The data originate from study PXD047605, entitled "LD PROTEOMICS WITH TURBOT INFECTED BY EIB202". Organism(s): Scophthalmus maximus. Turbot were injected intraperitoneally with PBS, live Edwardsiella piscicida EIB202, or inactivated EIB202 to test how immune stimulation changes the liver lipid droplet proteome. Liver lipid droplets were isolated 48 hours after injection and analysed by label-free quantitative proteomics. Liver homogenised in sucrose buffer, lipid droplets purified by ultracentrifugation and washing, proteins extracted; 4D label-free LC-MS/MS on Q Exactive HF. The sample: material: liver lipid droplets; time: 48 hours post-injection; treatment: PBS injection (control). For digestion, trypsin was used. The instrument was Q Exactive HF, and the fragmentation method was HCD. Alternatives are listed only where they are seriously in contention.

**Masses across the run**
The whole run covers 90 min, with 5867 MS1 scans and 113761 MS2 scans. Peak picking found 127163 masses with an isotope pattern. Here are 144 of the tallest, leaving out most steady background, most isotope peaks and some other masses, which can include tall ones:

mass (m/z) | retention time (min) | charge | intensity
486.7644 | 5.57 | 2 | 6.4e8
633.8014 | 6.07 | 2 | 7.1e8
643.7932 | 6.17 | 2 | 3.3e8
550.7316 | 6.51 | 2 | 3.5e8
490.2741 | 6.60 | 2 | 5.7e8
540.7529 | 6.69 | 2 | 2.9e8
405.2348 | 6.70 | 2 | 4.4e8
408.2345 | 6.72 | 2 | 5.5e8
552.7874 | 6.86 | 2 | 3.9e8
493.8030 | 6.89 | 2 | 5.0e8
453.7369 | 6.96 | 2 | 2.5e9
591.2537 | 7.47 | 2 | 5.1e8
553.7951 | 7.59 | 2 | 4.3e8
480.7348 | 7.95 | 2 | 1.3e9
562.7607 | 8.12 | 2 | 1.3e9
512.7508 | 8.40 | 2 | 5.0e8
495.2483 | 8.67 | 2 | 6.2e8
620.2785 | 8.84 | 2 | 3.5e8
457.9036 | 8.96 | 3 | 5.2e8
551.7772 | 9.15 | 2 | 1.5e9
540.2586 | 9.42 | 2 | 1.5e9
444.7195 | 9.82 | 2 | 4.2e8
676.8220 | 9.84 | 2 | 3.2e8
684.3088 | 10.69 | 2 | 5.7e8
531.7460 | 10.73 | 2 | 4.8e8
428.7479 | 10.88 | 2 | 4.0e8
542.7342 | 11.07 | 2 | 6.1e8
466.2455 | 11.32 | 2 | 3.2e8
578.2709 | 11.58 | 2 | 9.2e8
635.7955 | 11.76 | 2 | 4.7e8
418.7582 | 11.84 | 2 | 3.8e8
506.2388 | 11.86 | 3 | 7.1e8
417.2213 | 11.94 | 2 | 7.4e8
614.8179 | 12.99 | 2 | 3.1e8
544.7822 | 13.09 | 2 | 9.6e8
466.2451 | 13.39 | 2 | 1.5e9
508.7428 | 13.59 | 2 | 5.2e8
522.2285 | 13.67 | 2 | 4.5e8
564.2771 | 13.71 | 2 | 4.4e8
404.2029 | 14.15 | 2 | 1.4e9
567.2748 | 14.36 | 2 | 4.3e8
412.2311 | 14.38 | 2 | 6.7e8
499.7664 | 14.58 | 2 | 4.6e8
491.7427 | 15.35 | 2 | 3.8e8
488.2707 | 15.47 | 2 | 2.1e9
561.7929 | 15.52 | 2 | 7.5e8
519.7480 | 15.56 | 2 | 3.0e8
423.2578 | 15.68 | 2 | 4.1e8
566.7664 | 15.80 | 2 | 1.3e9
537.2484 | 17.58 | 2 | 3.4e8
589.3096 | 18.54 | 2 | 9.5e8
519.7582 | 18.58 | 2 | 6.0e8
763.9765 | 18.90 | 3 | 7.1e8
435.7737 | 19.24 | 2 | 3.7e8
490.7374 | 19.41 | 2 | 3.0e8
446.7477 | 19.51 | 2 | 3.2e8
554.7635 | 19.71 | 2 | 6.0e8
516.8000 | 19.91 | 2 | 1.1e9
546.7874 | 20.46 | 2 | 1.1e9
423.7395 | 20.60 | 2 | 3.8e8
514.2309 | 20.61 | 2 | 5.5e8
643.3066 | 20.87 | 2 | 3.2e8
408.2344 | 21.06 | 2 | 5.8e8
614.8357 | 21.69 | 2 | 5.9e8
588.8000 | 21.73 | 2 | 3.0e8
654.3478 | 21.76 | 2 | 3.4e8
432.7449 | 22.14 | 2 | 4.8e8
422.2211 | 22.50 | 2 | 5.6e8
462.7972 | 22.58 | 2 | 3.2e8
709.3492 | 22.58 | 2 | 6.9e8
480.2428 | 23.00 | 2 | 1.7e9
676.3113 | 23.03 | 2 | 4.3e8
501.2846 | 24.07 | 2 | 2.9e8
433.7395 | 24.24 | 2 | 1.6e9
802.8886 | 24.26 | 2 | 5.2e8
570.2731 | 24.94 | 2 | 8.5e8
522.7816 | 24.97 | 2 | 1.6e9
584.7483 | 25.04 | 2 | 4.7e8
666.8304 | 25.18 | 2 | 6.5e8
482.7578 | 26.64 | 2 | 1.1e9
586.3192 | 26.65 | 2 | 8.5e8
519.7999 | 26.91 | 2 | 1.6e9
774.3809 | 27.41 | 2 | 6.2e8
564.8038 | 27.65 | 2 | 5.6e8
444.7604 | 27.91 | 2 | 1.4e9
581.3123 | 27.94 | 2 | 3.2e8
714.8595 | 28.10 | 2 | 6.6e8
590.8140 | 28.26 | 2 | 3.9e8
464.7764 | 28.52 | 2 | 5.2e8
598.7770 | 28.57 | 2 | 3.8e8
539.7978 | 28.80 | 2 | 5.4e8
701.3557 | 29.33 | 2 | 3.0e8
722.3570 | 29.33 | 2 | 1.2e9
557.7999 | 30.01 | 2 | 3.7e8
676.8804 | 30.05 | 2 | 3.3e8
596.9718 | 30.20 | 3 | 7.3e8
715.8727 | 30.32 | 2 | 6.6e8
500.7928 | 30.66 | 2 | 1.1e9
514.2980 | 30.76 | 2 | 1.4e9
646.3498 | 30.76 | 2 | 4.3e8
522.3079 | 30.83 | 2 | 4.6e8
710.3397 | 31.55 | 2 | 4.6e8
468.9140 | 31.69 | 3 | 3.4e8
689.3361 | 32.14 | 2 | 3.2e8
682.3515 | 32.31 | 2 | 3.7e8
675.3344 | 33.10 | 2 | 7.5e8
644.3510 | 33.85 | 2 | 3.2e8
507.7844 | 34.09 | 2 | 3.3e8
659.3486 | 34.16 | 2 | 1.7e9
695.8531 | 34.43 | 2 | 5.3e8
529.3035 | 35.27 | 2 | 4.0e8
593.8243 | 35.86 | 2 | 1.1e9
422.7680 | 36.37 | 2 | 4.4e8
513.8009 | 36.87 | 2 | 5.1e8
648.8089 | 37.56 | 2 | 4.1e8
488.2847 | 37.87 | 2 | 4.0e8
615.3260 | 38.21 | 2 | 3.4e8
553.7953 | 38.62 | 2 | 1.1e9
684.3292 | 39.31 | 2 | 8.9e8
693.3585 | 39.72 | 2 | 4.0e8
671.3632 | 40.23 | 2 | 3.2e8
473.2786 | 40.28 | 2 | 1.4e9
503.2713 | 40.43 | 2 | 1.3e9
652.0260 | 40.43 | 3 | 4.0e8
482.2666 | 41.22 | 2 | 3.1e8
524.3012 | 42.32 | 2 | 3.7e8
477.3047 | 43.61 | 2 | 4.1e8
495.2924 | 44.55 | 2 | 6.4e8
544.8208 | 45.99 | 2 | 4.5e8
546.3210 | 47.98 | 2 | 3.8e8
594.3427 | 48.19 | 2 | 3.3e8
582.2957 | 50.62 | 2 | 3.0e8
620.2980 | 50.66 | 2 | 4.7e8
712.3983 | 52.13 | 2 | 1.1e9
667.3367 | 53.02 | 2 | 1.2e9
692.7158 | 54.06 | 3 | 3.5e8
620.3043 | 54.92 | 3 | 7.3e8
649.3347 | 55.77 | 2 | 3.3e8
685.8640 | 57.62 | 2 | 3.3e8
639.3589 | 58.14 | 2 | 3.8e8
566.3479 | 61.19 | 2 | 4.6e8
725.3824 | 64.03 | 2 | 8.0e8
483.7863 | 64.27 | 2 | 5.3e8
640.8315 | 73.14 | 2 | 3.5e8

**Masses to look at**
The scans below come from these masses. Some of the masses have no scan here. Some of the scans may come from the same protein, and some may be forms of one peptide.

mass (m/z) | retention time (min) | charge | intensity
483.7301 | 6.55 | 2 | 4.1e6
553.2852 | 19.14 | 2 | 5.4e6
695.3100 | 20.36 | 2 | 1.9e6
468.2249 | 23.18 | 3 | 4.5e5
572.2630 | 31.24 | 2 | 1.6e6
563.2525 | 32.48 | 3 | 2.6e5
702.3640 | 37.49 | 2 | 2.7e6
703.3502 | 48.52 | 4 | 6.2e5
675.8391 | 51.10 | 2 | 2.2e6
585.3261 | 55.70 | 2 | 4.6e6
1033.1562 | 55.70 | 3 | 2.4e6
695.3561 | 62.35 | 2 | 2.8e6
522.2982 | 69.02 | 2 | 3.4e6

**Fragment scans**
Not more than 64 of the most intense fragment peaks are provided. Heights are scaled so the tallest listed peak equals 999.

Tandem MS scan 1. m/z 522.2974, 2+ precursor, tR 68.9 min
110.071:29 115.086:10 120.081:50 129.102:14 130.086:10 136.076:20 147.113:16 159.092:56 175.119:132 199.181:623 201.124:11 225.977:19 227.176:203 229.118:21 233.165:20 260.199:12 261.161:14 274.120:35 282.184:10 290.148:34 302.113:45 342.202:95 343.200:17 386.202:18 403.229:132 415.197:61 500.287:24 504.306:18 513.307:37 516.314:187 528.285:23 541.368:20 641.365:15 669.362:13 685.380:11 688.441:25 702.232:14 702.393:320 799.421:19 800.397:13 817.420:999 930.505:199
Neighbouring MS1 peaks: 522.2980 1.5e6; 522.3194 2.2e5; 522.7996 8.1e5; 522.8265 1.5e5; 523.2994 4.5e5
Annotated peaks: 175.12 = y1 +R; 290.15 = y2 +D; 403.23 = y3 +L; 516.31 = y4 +L; 702.39 = y5 +W; 817.42 = y6 +D; 930.51 = y7 +L; 227.18 = b2 +LL; 342.20 = b3 +D; 528.29 = b4 +W; 641.37 = b5 +L; 386.20 = y3-NH3; 800.40 = y6-NH3; 199.18 = a2; 500.29 = a4; 201.12 = internal LD-CO; 229.12 = internal LD; 274.12 = internal DW-CO; 302.11 = internal DW; 415.20 = internal LDW; 159.09 = Imm-W
Peptide call: LLDWLLDR
Reliability: near certain
Runners-up: none in contention
Protein: CDK5 regulatory subunit associated protein 3 (CDK5RAP3, A0A8D3EEV4)

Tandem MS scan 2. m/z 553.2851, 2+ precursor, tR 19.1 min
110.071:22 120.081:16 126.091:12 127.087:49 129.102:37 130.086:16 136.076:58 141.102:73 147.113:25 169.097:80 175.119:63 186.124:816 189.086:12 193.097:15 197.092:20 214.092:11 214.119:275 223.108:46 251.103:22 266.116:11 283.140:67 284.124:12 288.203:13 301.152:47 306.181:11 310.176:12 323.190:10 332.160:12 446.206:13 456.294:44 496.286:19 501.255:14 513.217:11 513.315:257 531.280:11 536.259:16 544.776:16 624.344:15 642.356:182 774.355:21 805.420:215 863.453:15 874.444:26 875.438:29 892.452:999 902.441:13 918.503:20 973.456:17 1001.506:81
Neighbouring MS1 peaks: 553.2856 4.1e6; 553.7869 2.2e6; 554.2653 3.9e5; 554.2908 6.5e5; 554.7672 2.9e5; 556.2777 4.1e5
Annotated peaks: 175.12 = y1 +R; 288.20 = y2 +L; 456.29 = y4 +PA; 513.32 = y5 +G; 642.36 = y6 +E; 805.42 = y7 +Y; 892.45 = y8 +S; 214.12 = b2 +NV; 301.15 = b3 +S; 496.29 = y5-NH3; 624.34 = y6-H2O; 874.44 = y8-H2O; 197.09 = b2-NH3; 283.14 = b3-H2O; 284.12 = b3-NH3; 446.21 = b4-H2O; 186.12 = a2; 544.78 = parent-NH3²⁺; 141.10 = internal PA-CO; 169.10 = internal PA; 223.11 = internal SY-CO; 251.10 = internal SY; 136.08 = Imm-Y
Peptide call: NVSYEGPALR
Reliability: near certain
Runners-up: none in contention
Protein: CDK5 regulatory subunit associated protein 3 (CDK5RAP3, A0A8D3EEV4)

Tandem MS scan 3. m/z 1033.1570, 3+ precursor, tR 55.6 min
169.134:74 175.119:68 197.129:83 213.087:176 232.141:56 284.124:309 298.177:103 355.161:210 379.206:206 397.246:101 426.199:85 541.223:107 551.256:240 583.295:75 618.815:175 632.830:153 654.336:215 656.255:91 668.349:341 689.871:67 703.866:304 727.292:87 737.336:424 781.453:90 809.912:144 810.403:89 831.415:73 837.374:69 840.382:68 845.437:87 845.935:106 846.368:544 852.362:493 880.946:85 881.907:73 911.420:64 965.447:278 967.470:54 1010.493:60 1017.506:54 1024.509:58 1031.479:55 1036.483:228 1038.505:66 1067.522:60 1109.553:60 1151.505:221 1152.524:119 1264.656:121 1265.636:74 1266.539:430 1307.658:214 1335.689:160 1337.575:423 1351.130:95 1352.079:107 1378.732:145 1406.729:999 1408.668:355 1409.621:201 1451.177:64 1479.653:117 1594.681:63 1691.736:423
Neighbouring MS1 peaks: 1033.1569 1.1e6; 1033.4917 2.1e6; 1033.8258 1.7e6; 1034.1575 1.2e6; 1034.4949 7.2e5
Annotated peaks: 175.12 = y1 +R; 232.14 = y2 +G; 379.21 = y3 +F; 551.26 = y5 +GD; 737.34 = y6 +W; 852.36 = y7 +D; 965.45 = y8 +I; 1036.48 = y9 +A; 1151.51 = y10 +D; 1266.54 = y11 +D; 1337.58 = y12 +A; 1479.65 = y14 +AA; 1594.68 = y15 +D; 1691.74 = y16 +P; 846.37 = y16²⁺; 1451.18 = y28²⁺; 197.13 = b2 +VP; 298.18 = b3 +T; 397.25 = b4 +V; 781.45 = b7 +VER; 1264.66 = b12; 632.83 = b12²⁺; 1335.69 = b13 +A; 668.35 = b13²⁺; 1406.73 = b14 +A; 703.87 = b14²⁺; 809.91 = b16²⁺ +PD; 845.44 = b17²⁺ +A; 880.95 = b18²⁺ +A; 1031.48 = b21²⁺ +ADD; 837.37 = y16-H2O²⁺; 169.13 = a2; 1378.73 = a14; 213.09 = internal PD; 284.12 = internal APD; 355.16 = internal DAAP; 426.20 = internal PDAAA; 541.22 = internal PDAAAD; 845.94 = b17²⁺ M+1
Peptide call: VPTVVERPAAEDAAPDAAADDAIDWGDFGR
Reliability: near certain
Runners-up: none in contention
Protein: CDK5 regulatory subunit associated protein 3 (CDK5RAP3, A0A8D3EEV4)

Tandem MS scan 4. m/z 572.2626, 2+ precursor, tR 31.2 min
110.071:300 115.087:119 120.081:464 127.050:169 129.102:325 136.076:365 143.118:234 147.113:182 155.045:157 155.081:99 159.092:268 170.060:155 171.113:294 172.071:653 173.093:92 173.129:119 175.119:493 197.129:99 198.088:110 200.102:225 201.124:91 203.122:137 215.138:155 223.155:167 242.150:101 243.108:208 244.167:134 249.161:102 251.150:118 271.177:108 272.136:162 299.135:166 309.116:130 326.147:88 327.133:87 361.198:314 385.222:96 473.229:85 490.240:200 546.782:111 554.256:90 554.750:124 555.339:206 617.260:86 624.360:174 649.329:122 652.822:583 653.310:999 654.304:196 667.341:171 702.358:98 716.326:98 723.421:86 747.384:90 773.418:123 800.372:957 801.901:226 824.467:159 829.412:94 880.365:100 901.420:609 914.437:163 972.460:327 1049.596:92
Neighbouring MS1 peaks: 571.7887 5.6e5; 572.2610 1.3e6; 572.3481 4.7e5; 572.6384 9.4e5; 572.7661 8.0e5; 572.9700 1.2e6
Annotated peaks: 175.12 = y1 +R; 361.20 = y2 +W; 490.24 = y3 +E; 653.31 = y4 +Y; 800.37 = y5 +F; 901.42 = y6 +T; 972.46 = y7 +A; 172.07 = b2 +GN; 243.11 = b3 +A; 155.05 = b2-NH3; 326.15 = b4-H2O; 327.13 = b4-NH3; 155.08 = internal AT-H2O; 173.09 = internal AT; 120.08 = Imm-F; 136.08 = Imm-Y; 159.09 = Imm-W
Peptide call: GNATFYEWR
Reliability: near certain
Runners-up: none in contention
Protein: CDK5 regulatory subunit associated protein 3 (CDK5RAP3, A0A8D3EEV4)
Another precursor seems to contribute: HITDSLPQTVAQHLR [z=3] - 251.15 = b2; 554.26 = b5; 624.36 = y5; 667.34 = b6; 723.42 = y6

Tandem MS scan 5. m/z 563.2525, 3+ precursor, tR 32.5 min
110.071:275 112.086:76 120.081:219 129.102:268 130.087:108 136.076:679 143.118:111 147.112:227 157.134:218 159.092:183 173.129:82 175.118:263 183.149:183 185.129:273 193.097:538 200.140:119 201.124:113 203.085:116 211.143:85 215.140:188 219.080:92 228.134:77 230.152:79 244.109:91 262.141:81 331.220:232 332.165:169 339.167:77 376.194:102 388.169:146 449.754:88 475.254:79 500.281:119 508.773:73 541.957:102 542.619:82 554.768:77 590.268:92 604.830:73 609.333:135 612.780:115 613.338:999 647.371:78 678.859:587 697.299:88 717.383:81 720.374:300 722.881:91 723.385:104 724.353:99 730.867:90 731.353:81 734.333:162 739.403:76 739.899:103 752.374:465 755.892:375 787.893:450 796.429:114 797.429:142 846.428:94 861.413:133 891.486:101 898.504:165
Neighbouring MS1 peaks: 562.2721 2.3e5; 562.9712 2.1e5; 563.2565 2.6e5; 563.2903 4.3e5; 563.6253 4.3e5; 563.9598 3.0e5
Annotated peaks: 147.11 = y1 +K; 262.14 = y2 +D; 724.35 = y6; 861.41 = y7 +H; 612.78 = y10²⁺ +AEY; 734.33 = y12²⁺ +GW; 129.10 = y1-H2O; 130.09 = y1-NH3; 203.09 = b2-H2O; 193.10 = a2; 110.07 = Imm-H; 136.08 = Imm-Y; 159.09 = Imm-W
Peptide call: GYGWAEYHADIYDK
Reliability: very likely
Runners-up: none in contention
Protein: 14 kDa phosphohistidine phosphatase (phpt1, A0A8D3DFY4)

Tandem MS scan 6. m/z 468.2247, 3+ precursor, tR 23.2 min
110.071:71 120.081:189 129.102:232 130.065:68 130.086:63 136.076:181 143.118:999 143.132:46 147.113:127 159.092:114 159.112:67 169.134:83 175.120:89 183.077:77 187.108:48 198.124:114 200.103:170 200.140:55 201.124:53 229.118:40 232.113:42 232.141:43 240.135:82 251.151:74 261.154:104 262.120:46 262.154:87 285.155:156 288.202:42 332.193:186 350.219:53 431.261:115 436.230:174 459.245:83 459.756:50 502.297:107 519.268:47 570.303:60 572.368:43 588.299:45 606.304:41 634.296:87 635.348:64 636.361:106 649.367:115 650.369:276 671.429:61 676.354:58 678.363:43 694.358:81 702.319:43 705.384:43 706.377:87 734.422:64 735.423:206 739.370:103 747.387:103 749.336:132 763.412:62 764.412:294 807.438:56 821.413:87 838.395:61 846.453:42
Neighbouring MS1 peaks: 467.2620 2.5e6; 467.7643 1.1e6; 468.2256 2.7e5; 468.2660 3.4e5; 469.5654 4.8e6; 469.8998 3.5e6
Annotated peaks: 175.12 = y1 +R; 232.14 = y2 +G; 436.23 = y4 +GF; 251.15 = b2 +IH; 350.22 = b3 +V; 570.30 = b5 +YG; 519.27 = y5-CH4SO; 606.30 = y6-CH4SO; 110.07 = Imm-H; 120.08 = Imm-F; 136.08 = Imm-Y
Peptide call: IHVYGYSM(ox)GFGR
Reliability: very likely
Runners-up: none in contention
Protein: 14 kDa phosphohistidine phosphatase (phpt1, A0A8D3DFY4)

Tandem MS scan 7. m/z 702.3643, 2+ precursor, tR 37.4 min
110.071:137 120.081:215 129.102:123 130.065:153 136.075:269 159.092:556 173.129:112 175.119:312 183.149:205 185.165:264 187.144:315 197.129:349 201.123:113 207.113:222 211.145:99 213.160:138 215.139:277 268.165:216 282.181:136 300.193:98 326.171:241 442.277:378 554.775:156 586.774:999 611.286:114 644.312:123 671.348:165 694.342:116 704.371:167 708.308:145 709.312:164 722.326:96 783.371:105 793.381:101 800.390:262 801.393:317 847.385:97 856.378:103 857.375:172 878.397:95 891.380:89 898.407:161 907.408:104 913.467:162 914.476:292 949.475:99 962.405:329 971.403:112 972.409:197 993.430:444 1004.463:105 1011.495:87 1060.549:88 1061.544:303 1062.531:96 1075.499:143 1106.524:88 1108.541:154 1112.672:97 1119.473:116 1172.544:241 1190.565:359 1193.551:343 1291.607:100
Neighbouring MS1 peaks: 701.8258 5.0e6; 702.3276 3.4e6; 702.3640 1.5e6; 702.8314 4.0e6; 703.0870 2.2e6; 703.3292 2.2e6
Annotated peaks: 175.12 = y1 +R; 442.28 = y4 +PAV; 671.35 = y6 +ND; 800.39 = y7 +E; 913.47 = y8 +L; 1060.55 = y9 +F; 215.14 = b2 +LT; 783.37 = y7-NH3; 197.13 = b2-H2O; 326.17 = b3-H2O; 187.14 = a2; 268.17 = internal PAV; 120.08 = Imm-F
Peptide call: LTEFLENDPAVR
Reliability: near certain
Runners-up: none in contention
Protein: Proton-coupled zinc antiporter SLC30A9, mitochondrial (slc30a9, A0A2U9C5W7)

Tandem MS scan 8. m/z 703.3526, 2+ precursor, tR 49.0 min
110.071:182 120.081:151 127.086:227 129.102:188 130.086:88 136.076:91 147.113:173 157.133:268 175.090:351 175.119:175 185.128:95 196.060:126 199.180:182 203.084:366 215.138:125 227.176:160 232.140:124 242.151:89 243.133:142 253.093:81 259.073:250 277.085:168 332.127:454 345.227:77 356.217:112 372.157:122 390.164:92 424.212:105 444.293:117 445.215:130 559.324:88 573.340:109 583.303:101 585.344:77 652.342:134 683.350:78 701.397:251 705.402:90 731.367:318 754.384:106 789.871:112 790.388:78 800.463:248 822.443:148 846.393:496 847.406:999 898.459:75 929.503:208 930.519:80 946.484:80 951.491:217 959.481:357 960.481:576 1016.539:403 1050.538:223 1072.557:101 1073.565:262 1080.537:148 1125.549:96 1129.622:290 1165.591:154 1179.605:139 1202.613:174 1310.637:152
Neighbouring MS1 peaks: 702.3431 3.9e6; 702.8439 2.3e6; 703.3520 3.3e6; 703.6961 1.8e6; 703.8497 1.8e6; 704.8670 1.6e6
Annotated peaks: 175.12 = y1 +R; 232.14 = y2 +G; 345.23 = y3 +L; 573.34 = y5 +DL; 701.40 = y6 +Q; 800.46 = y7 +V; 929.50 = y8 +E; 1016.54 = y9 +S; 1129.62 = y10 +L; 277.09 = b2 +EM(ox); 390.16 = b3 +L; 259.07 = b2-H2O; 372.16 = b3-H2O
Peptide call: EM(ox)LSEVQDLLGR
Reliability: near certain
Runners-up: none in contention
Protein: CDK5 regulatory subunit associated protein 3 (CDK5RAP3, A0A8D3EEV4)
Another precursor seems to contribute: AMELLDGDDGVLR [z=2] - 203.08 = b2; 332.13 = b3; 444.29 = y4; 445.22 = b4; 559.32 = y5; 731.37 = y7; 846.39 = y8; 959.48 = y9

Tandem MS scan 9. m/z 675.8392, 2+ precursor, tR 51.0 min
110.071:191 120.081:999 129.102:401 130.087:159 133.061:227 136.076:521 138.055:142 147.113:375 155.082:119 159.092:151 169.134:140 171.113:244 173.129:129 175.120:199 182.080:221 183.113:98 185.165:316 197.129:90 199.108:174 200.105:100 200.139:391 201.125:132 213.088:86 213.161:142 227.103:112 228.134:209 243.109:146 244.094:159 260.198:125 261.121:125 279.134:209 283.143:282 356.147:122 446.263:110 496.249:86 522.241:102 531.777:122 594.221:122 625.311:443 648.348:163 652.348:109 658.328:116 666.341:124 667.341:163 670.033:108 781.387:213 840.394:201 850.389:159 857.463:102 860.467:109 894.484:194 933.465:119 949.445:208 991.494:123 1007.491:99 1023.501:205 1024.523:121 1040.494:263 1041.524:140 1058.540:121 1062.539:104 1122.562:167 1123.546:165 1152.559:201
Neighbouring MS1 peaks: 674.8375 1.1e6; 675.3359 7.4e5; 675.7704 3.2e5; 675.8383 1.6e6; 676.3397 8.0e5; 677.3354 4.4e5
Annotated peaks: 147.11 = y1 +K; 260.20 = y2 +L; 652.35 = y5 +NFM; 781.39 = y6 +E; 894.48 = y7 +L; 1152.56 = y9 +EE; 625.31 = y10²⁺ +P; 199.11 = b2 +TP; 129.10 = y1-H2O; 130.09 = y1-NH3; 171.11 = a2; 356.15 = internal PEE; 120.08 = Imm-F
Peptide call: TPEELENFMLK
Reliability: very likely
Runners-up: none in contention
Protein: Proton-coupled zinc antiporter SLC30A9, mitochondrial (slc30a9, A0A2U9C5W7)

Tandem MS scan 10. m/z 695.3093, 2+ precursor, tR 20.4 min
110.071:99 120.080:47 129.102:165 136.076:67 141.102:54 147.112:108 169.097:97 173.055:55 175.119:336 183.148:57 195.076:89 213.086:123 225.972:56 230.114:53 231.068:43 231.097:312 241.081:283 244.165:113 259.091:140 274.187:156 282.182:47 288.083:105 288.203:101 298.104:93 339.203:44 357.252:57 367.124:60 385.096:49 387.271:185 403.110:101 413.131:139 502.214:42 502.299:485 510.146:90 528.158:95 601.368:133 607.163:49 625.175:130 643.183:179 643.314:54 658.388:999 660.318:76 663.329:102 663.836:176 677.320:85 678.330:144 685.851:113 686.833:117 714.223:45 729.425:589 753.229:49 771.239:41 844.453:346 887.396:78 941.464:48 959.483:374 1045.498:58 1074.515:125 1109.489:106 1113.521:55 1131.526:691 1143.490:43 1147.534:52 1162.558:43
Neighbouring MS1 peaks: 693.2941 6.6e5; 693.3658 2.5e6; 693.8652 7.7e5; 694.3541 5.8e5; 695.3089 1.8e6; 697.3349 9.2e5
Annotated peaks: 175.12 = y1 +R; 274.19 = y2 +V; 387.27 = y3 +I; 502.30 = y4 +D; 601.37 = y5 +V; 658.39 = y6 +G; 729.43 = y7 +A; 844.45 = y8 +D; 959.48 = y9 +D; 1074.52 = y10 +D; 1131.53 = y11 +G; 259.09 = b2 +EE; 941.46 = y9-H2O; 1113.52 = y11-H2O; 241.08 = b2-H2O; 298.10 = b3-H2O; 413.13 = b4-H2O; 528.16 = b5-H2O; 643.18 = b6-H2O; 714.22 = b7-H2O; 771.24 = b8-H2O; 231.10 = a2; 173.06 = internal GD; 288.08 = internal GDD; 403.11 = internal GDDD
Peptide call: EEGDDDAGVDIVR
Reliability: near certain
Runners-up: none in contention
Protein: 14 kDa phosphohistidine phosphatase (phpt1, A0A8D3DFY4)

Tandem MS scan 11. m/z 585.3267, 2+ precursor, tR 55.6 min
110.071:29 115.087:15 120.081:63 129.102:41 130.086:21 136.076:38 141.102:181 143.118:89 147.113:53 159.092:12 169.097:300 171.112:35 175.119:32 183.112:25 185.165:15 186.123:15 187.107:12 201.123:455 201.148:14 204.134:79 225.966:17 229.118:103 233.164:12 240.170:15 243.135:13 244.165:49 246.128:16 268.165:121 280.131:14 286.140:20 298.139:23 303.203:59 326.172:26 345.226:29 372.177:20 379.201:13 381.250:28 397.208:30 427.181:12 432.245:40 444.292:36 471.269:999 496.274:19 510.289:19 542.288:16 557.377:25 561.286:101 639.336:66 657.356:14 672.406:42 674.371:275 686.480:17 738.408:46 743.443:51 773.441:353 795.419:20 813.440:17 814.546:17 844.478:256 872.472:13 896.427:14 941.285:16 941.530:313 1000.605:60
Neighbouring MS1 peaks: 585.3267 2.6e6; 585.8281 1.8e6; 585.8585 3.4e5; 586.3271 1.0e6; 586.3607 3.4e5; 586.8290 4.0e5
Annotated peaks: 147.11 = y1 +K; 204.13 = y2 +G; 303.20 = y3 +V; 432.25 = y4 +E; 561.29 = y5 +E; 674.37 = y6 +L; 773.44 = y7 +V; 844.48 = y8 +A; 941.53 = y9 +P; 471.27 = y9²⁺; 229.12 = b2 +DL; 326.17 = b3 +P; 397.21 = b4 +A; 496.27 = b5 +V; 738.41 = b7 +LE; 129.10 = y1-H2O; 130.09 = y1-NH3; 186.12 = y2-H2O; 187.11 = y2-NH3; 379.20 = b4-H2O; 201.12 = a2; 141.10 = internal PA-CO; 143.12 = internal AV-CO; 169.10 = internal PA; 171.11 = internal AV; 243.14 = internal LE; 268.17 = internal PAV; 286.14 = internal EVG; 372.18 = internal LEE; 381.25 = internal LPAV; 510.29 = internal PAVLE; 639.34 = internal PAVLEE
Peptide call: DLPAVLEEVGK
Reliability: near certain
Runners-up: none in contention
Protein: CDK5 regulatory subunit associated protein 3 (CDK5RAP3, A0A8D3EEV4)

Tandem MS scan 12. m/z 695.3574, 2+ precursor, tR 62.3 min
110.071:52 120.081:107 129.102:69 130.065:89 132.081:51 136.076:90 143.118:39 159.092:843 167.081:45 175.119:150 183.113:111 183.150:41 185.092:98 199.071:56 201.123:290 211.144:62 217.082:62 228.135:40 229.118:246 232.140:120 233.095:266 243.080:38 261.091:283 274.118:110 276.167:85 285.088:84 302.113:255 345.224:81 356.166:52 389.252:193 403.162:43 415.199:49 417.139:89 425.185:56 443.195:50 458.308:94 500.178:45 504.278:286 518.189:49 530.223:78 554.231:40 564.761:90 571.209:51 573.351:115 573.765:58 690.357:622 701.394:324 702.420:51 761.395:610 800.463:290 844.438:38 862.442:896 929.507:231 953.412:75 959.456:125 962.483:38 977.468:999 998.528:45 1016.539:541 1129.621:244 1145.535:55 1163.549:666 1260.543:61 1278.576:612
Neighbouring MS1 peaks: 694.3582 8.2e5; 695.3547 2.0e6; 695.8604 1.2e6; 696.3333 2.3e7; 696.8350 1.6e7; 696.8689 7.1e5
Compared with scan 8, this peptide measures about 15.99 Da lighter. Shared peaks include that scan's y1, y2, y3, y6, y7, y8, y9 and y10. Moved by the same mass: that scan's b2 to 261.09.
Annotated peaks: 175.12 = y1 +R; 232.14 = y2 +G; 345.22 = y3 +L; 458.31 = y4 +L; 701.39 = y6 +QD; 800.46 = y7 +V; 929.51 = y8 +E; 1016.54 = y9 +S; 1129.62 = y10 +L; 261.09 = b2 +EM; 998.53 = y9-H2O; 243.08 = b2-H2O; 356.17 = b3-H2O; 443.20 = b4-H2O; 233.10 = a2
Peptide call: EMLSEVQDLLGR
Reliability: near certain
Runners-up: none in contention
Protein: CDK5 regulatory subunit associated protein 3 (CDK5RAP3, A0A8D3EEV4)
Another precursor seems to contribute: IDWDTAWDLTR [z=2] - 229.12 = b2; 276.17 = y2; 389.25 = y3; 415.20 = b3; 504.28 = y4; 530.22 = b4; 690.36 = y5; 761.40 = y6; 862.44 = y7; 977.47 = y8; 1163.55 = y9; 1278.58 = y10

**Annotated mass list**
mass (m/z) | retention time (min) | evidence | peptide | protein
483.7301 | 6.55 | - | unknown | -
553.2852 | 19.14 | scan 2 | NVSYEGPALR | CDK5RAP3
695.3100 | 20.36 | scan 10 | EEGDDDAGVDIVR | phpt1
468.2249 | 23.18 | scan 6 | IHVYGYSM(ox)GFGR | phpt1
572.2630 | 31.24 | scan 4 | GNATFYEWR | CDK5RAP3
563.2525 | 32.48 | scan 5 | GYGWAEYHADIYDK | phpt1
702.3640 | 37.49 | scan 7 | LTEFLENDPAVR | slc30a9
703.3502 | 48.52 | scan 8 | EM(ox)LSEVQDLLGR | CDK5RAP3
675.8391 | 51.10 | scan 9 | TPEELENFMLK | slc30a9
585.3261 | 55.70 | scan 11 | DLPAVLEEVGK | CDK5RAP3
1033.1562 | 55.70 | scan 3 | VPTVVERPAAEDAAPDAAADDAIDWGDFGR | CDK5RAP3
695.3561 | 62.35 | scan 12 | EMLSEVQDLLGR | CDK5RAP3
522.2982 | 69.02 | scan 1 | LLDWLLDR | CDK5RAP3

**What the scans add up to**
- Scans 1, 2, 3, 4, 8, 11 and 12: 6 peptides of CDK5 regulatory subunit associated protein 3 (CDK5RAP3, A0A8D3EEV4). These scans cover residues 16-23, 121-130, 185-195, 232-240, 244-273 and 396-407 of its 539 residues.
- Scans 5, 6 and 10: 3 peptides of 14 kDa phosphohistidine phosphatase (phpt1, A0A8D3DFY4). These scans cover residues 36-62 and 92-103 of its 129 residues.
- Scans 7 and 9: 2 peptides of Proton-coupled zinc antiporter SLC30A9, mitochondrial (slc30a9, A0A2U9C5W7). These scans cover residues 469-480 and 530-540 of its 575 residues.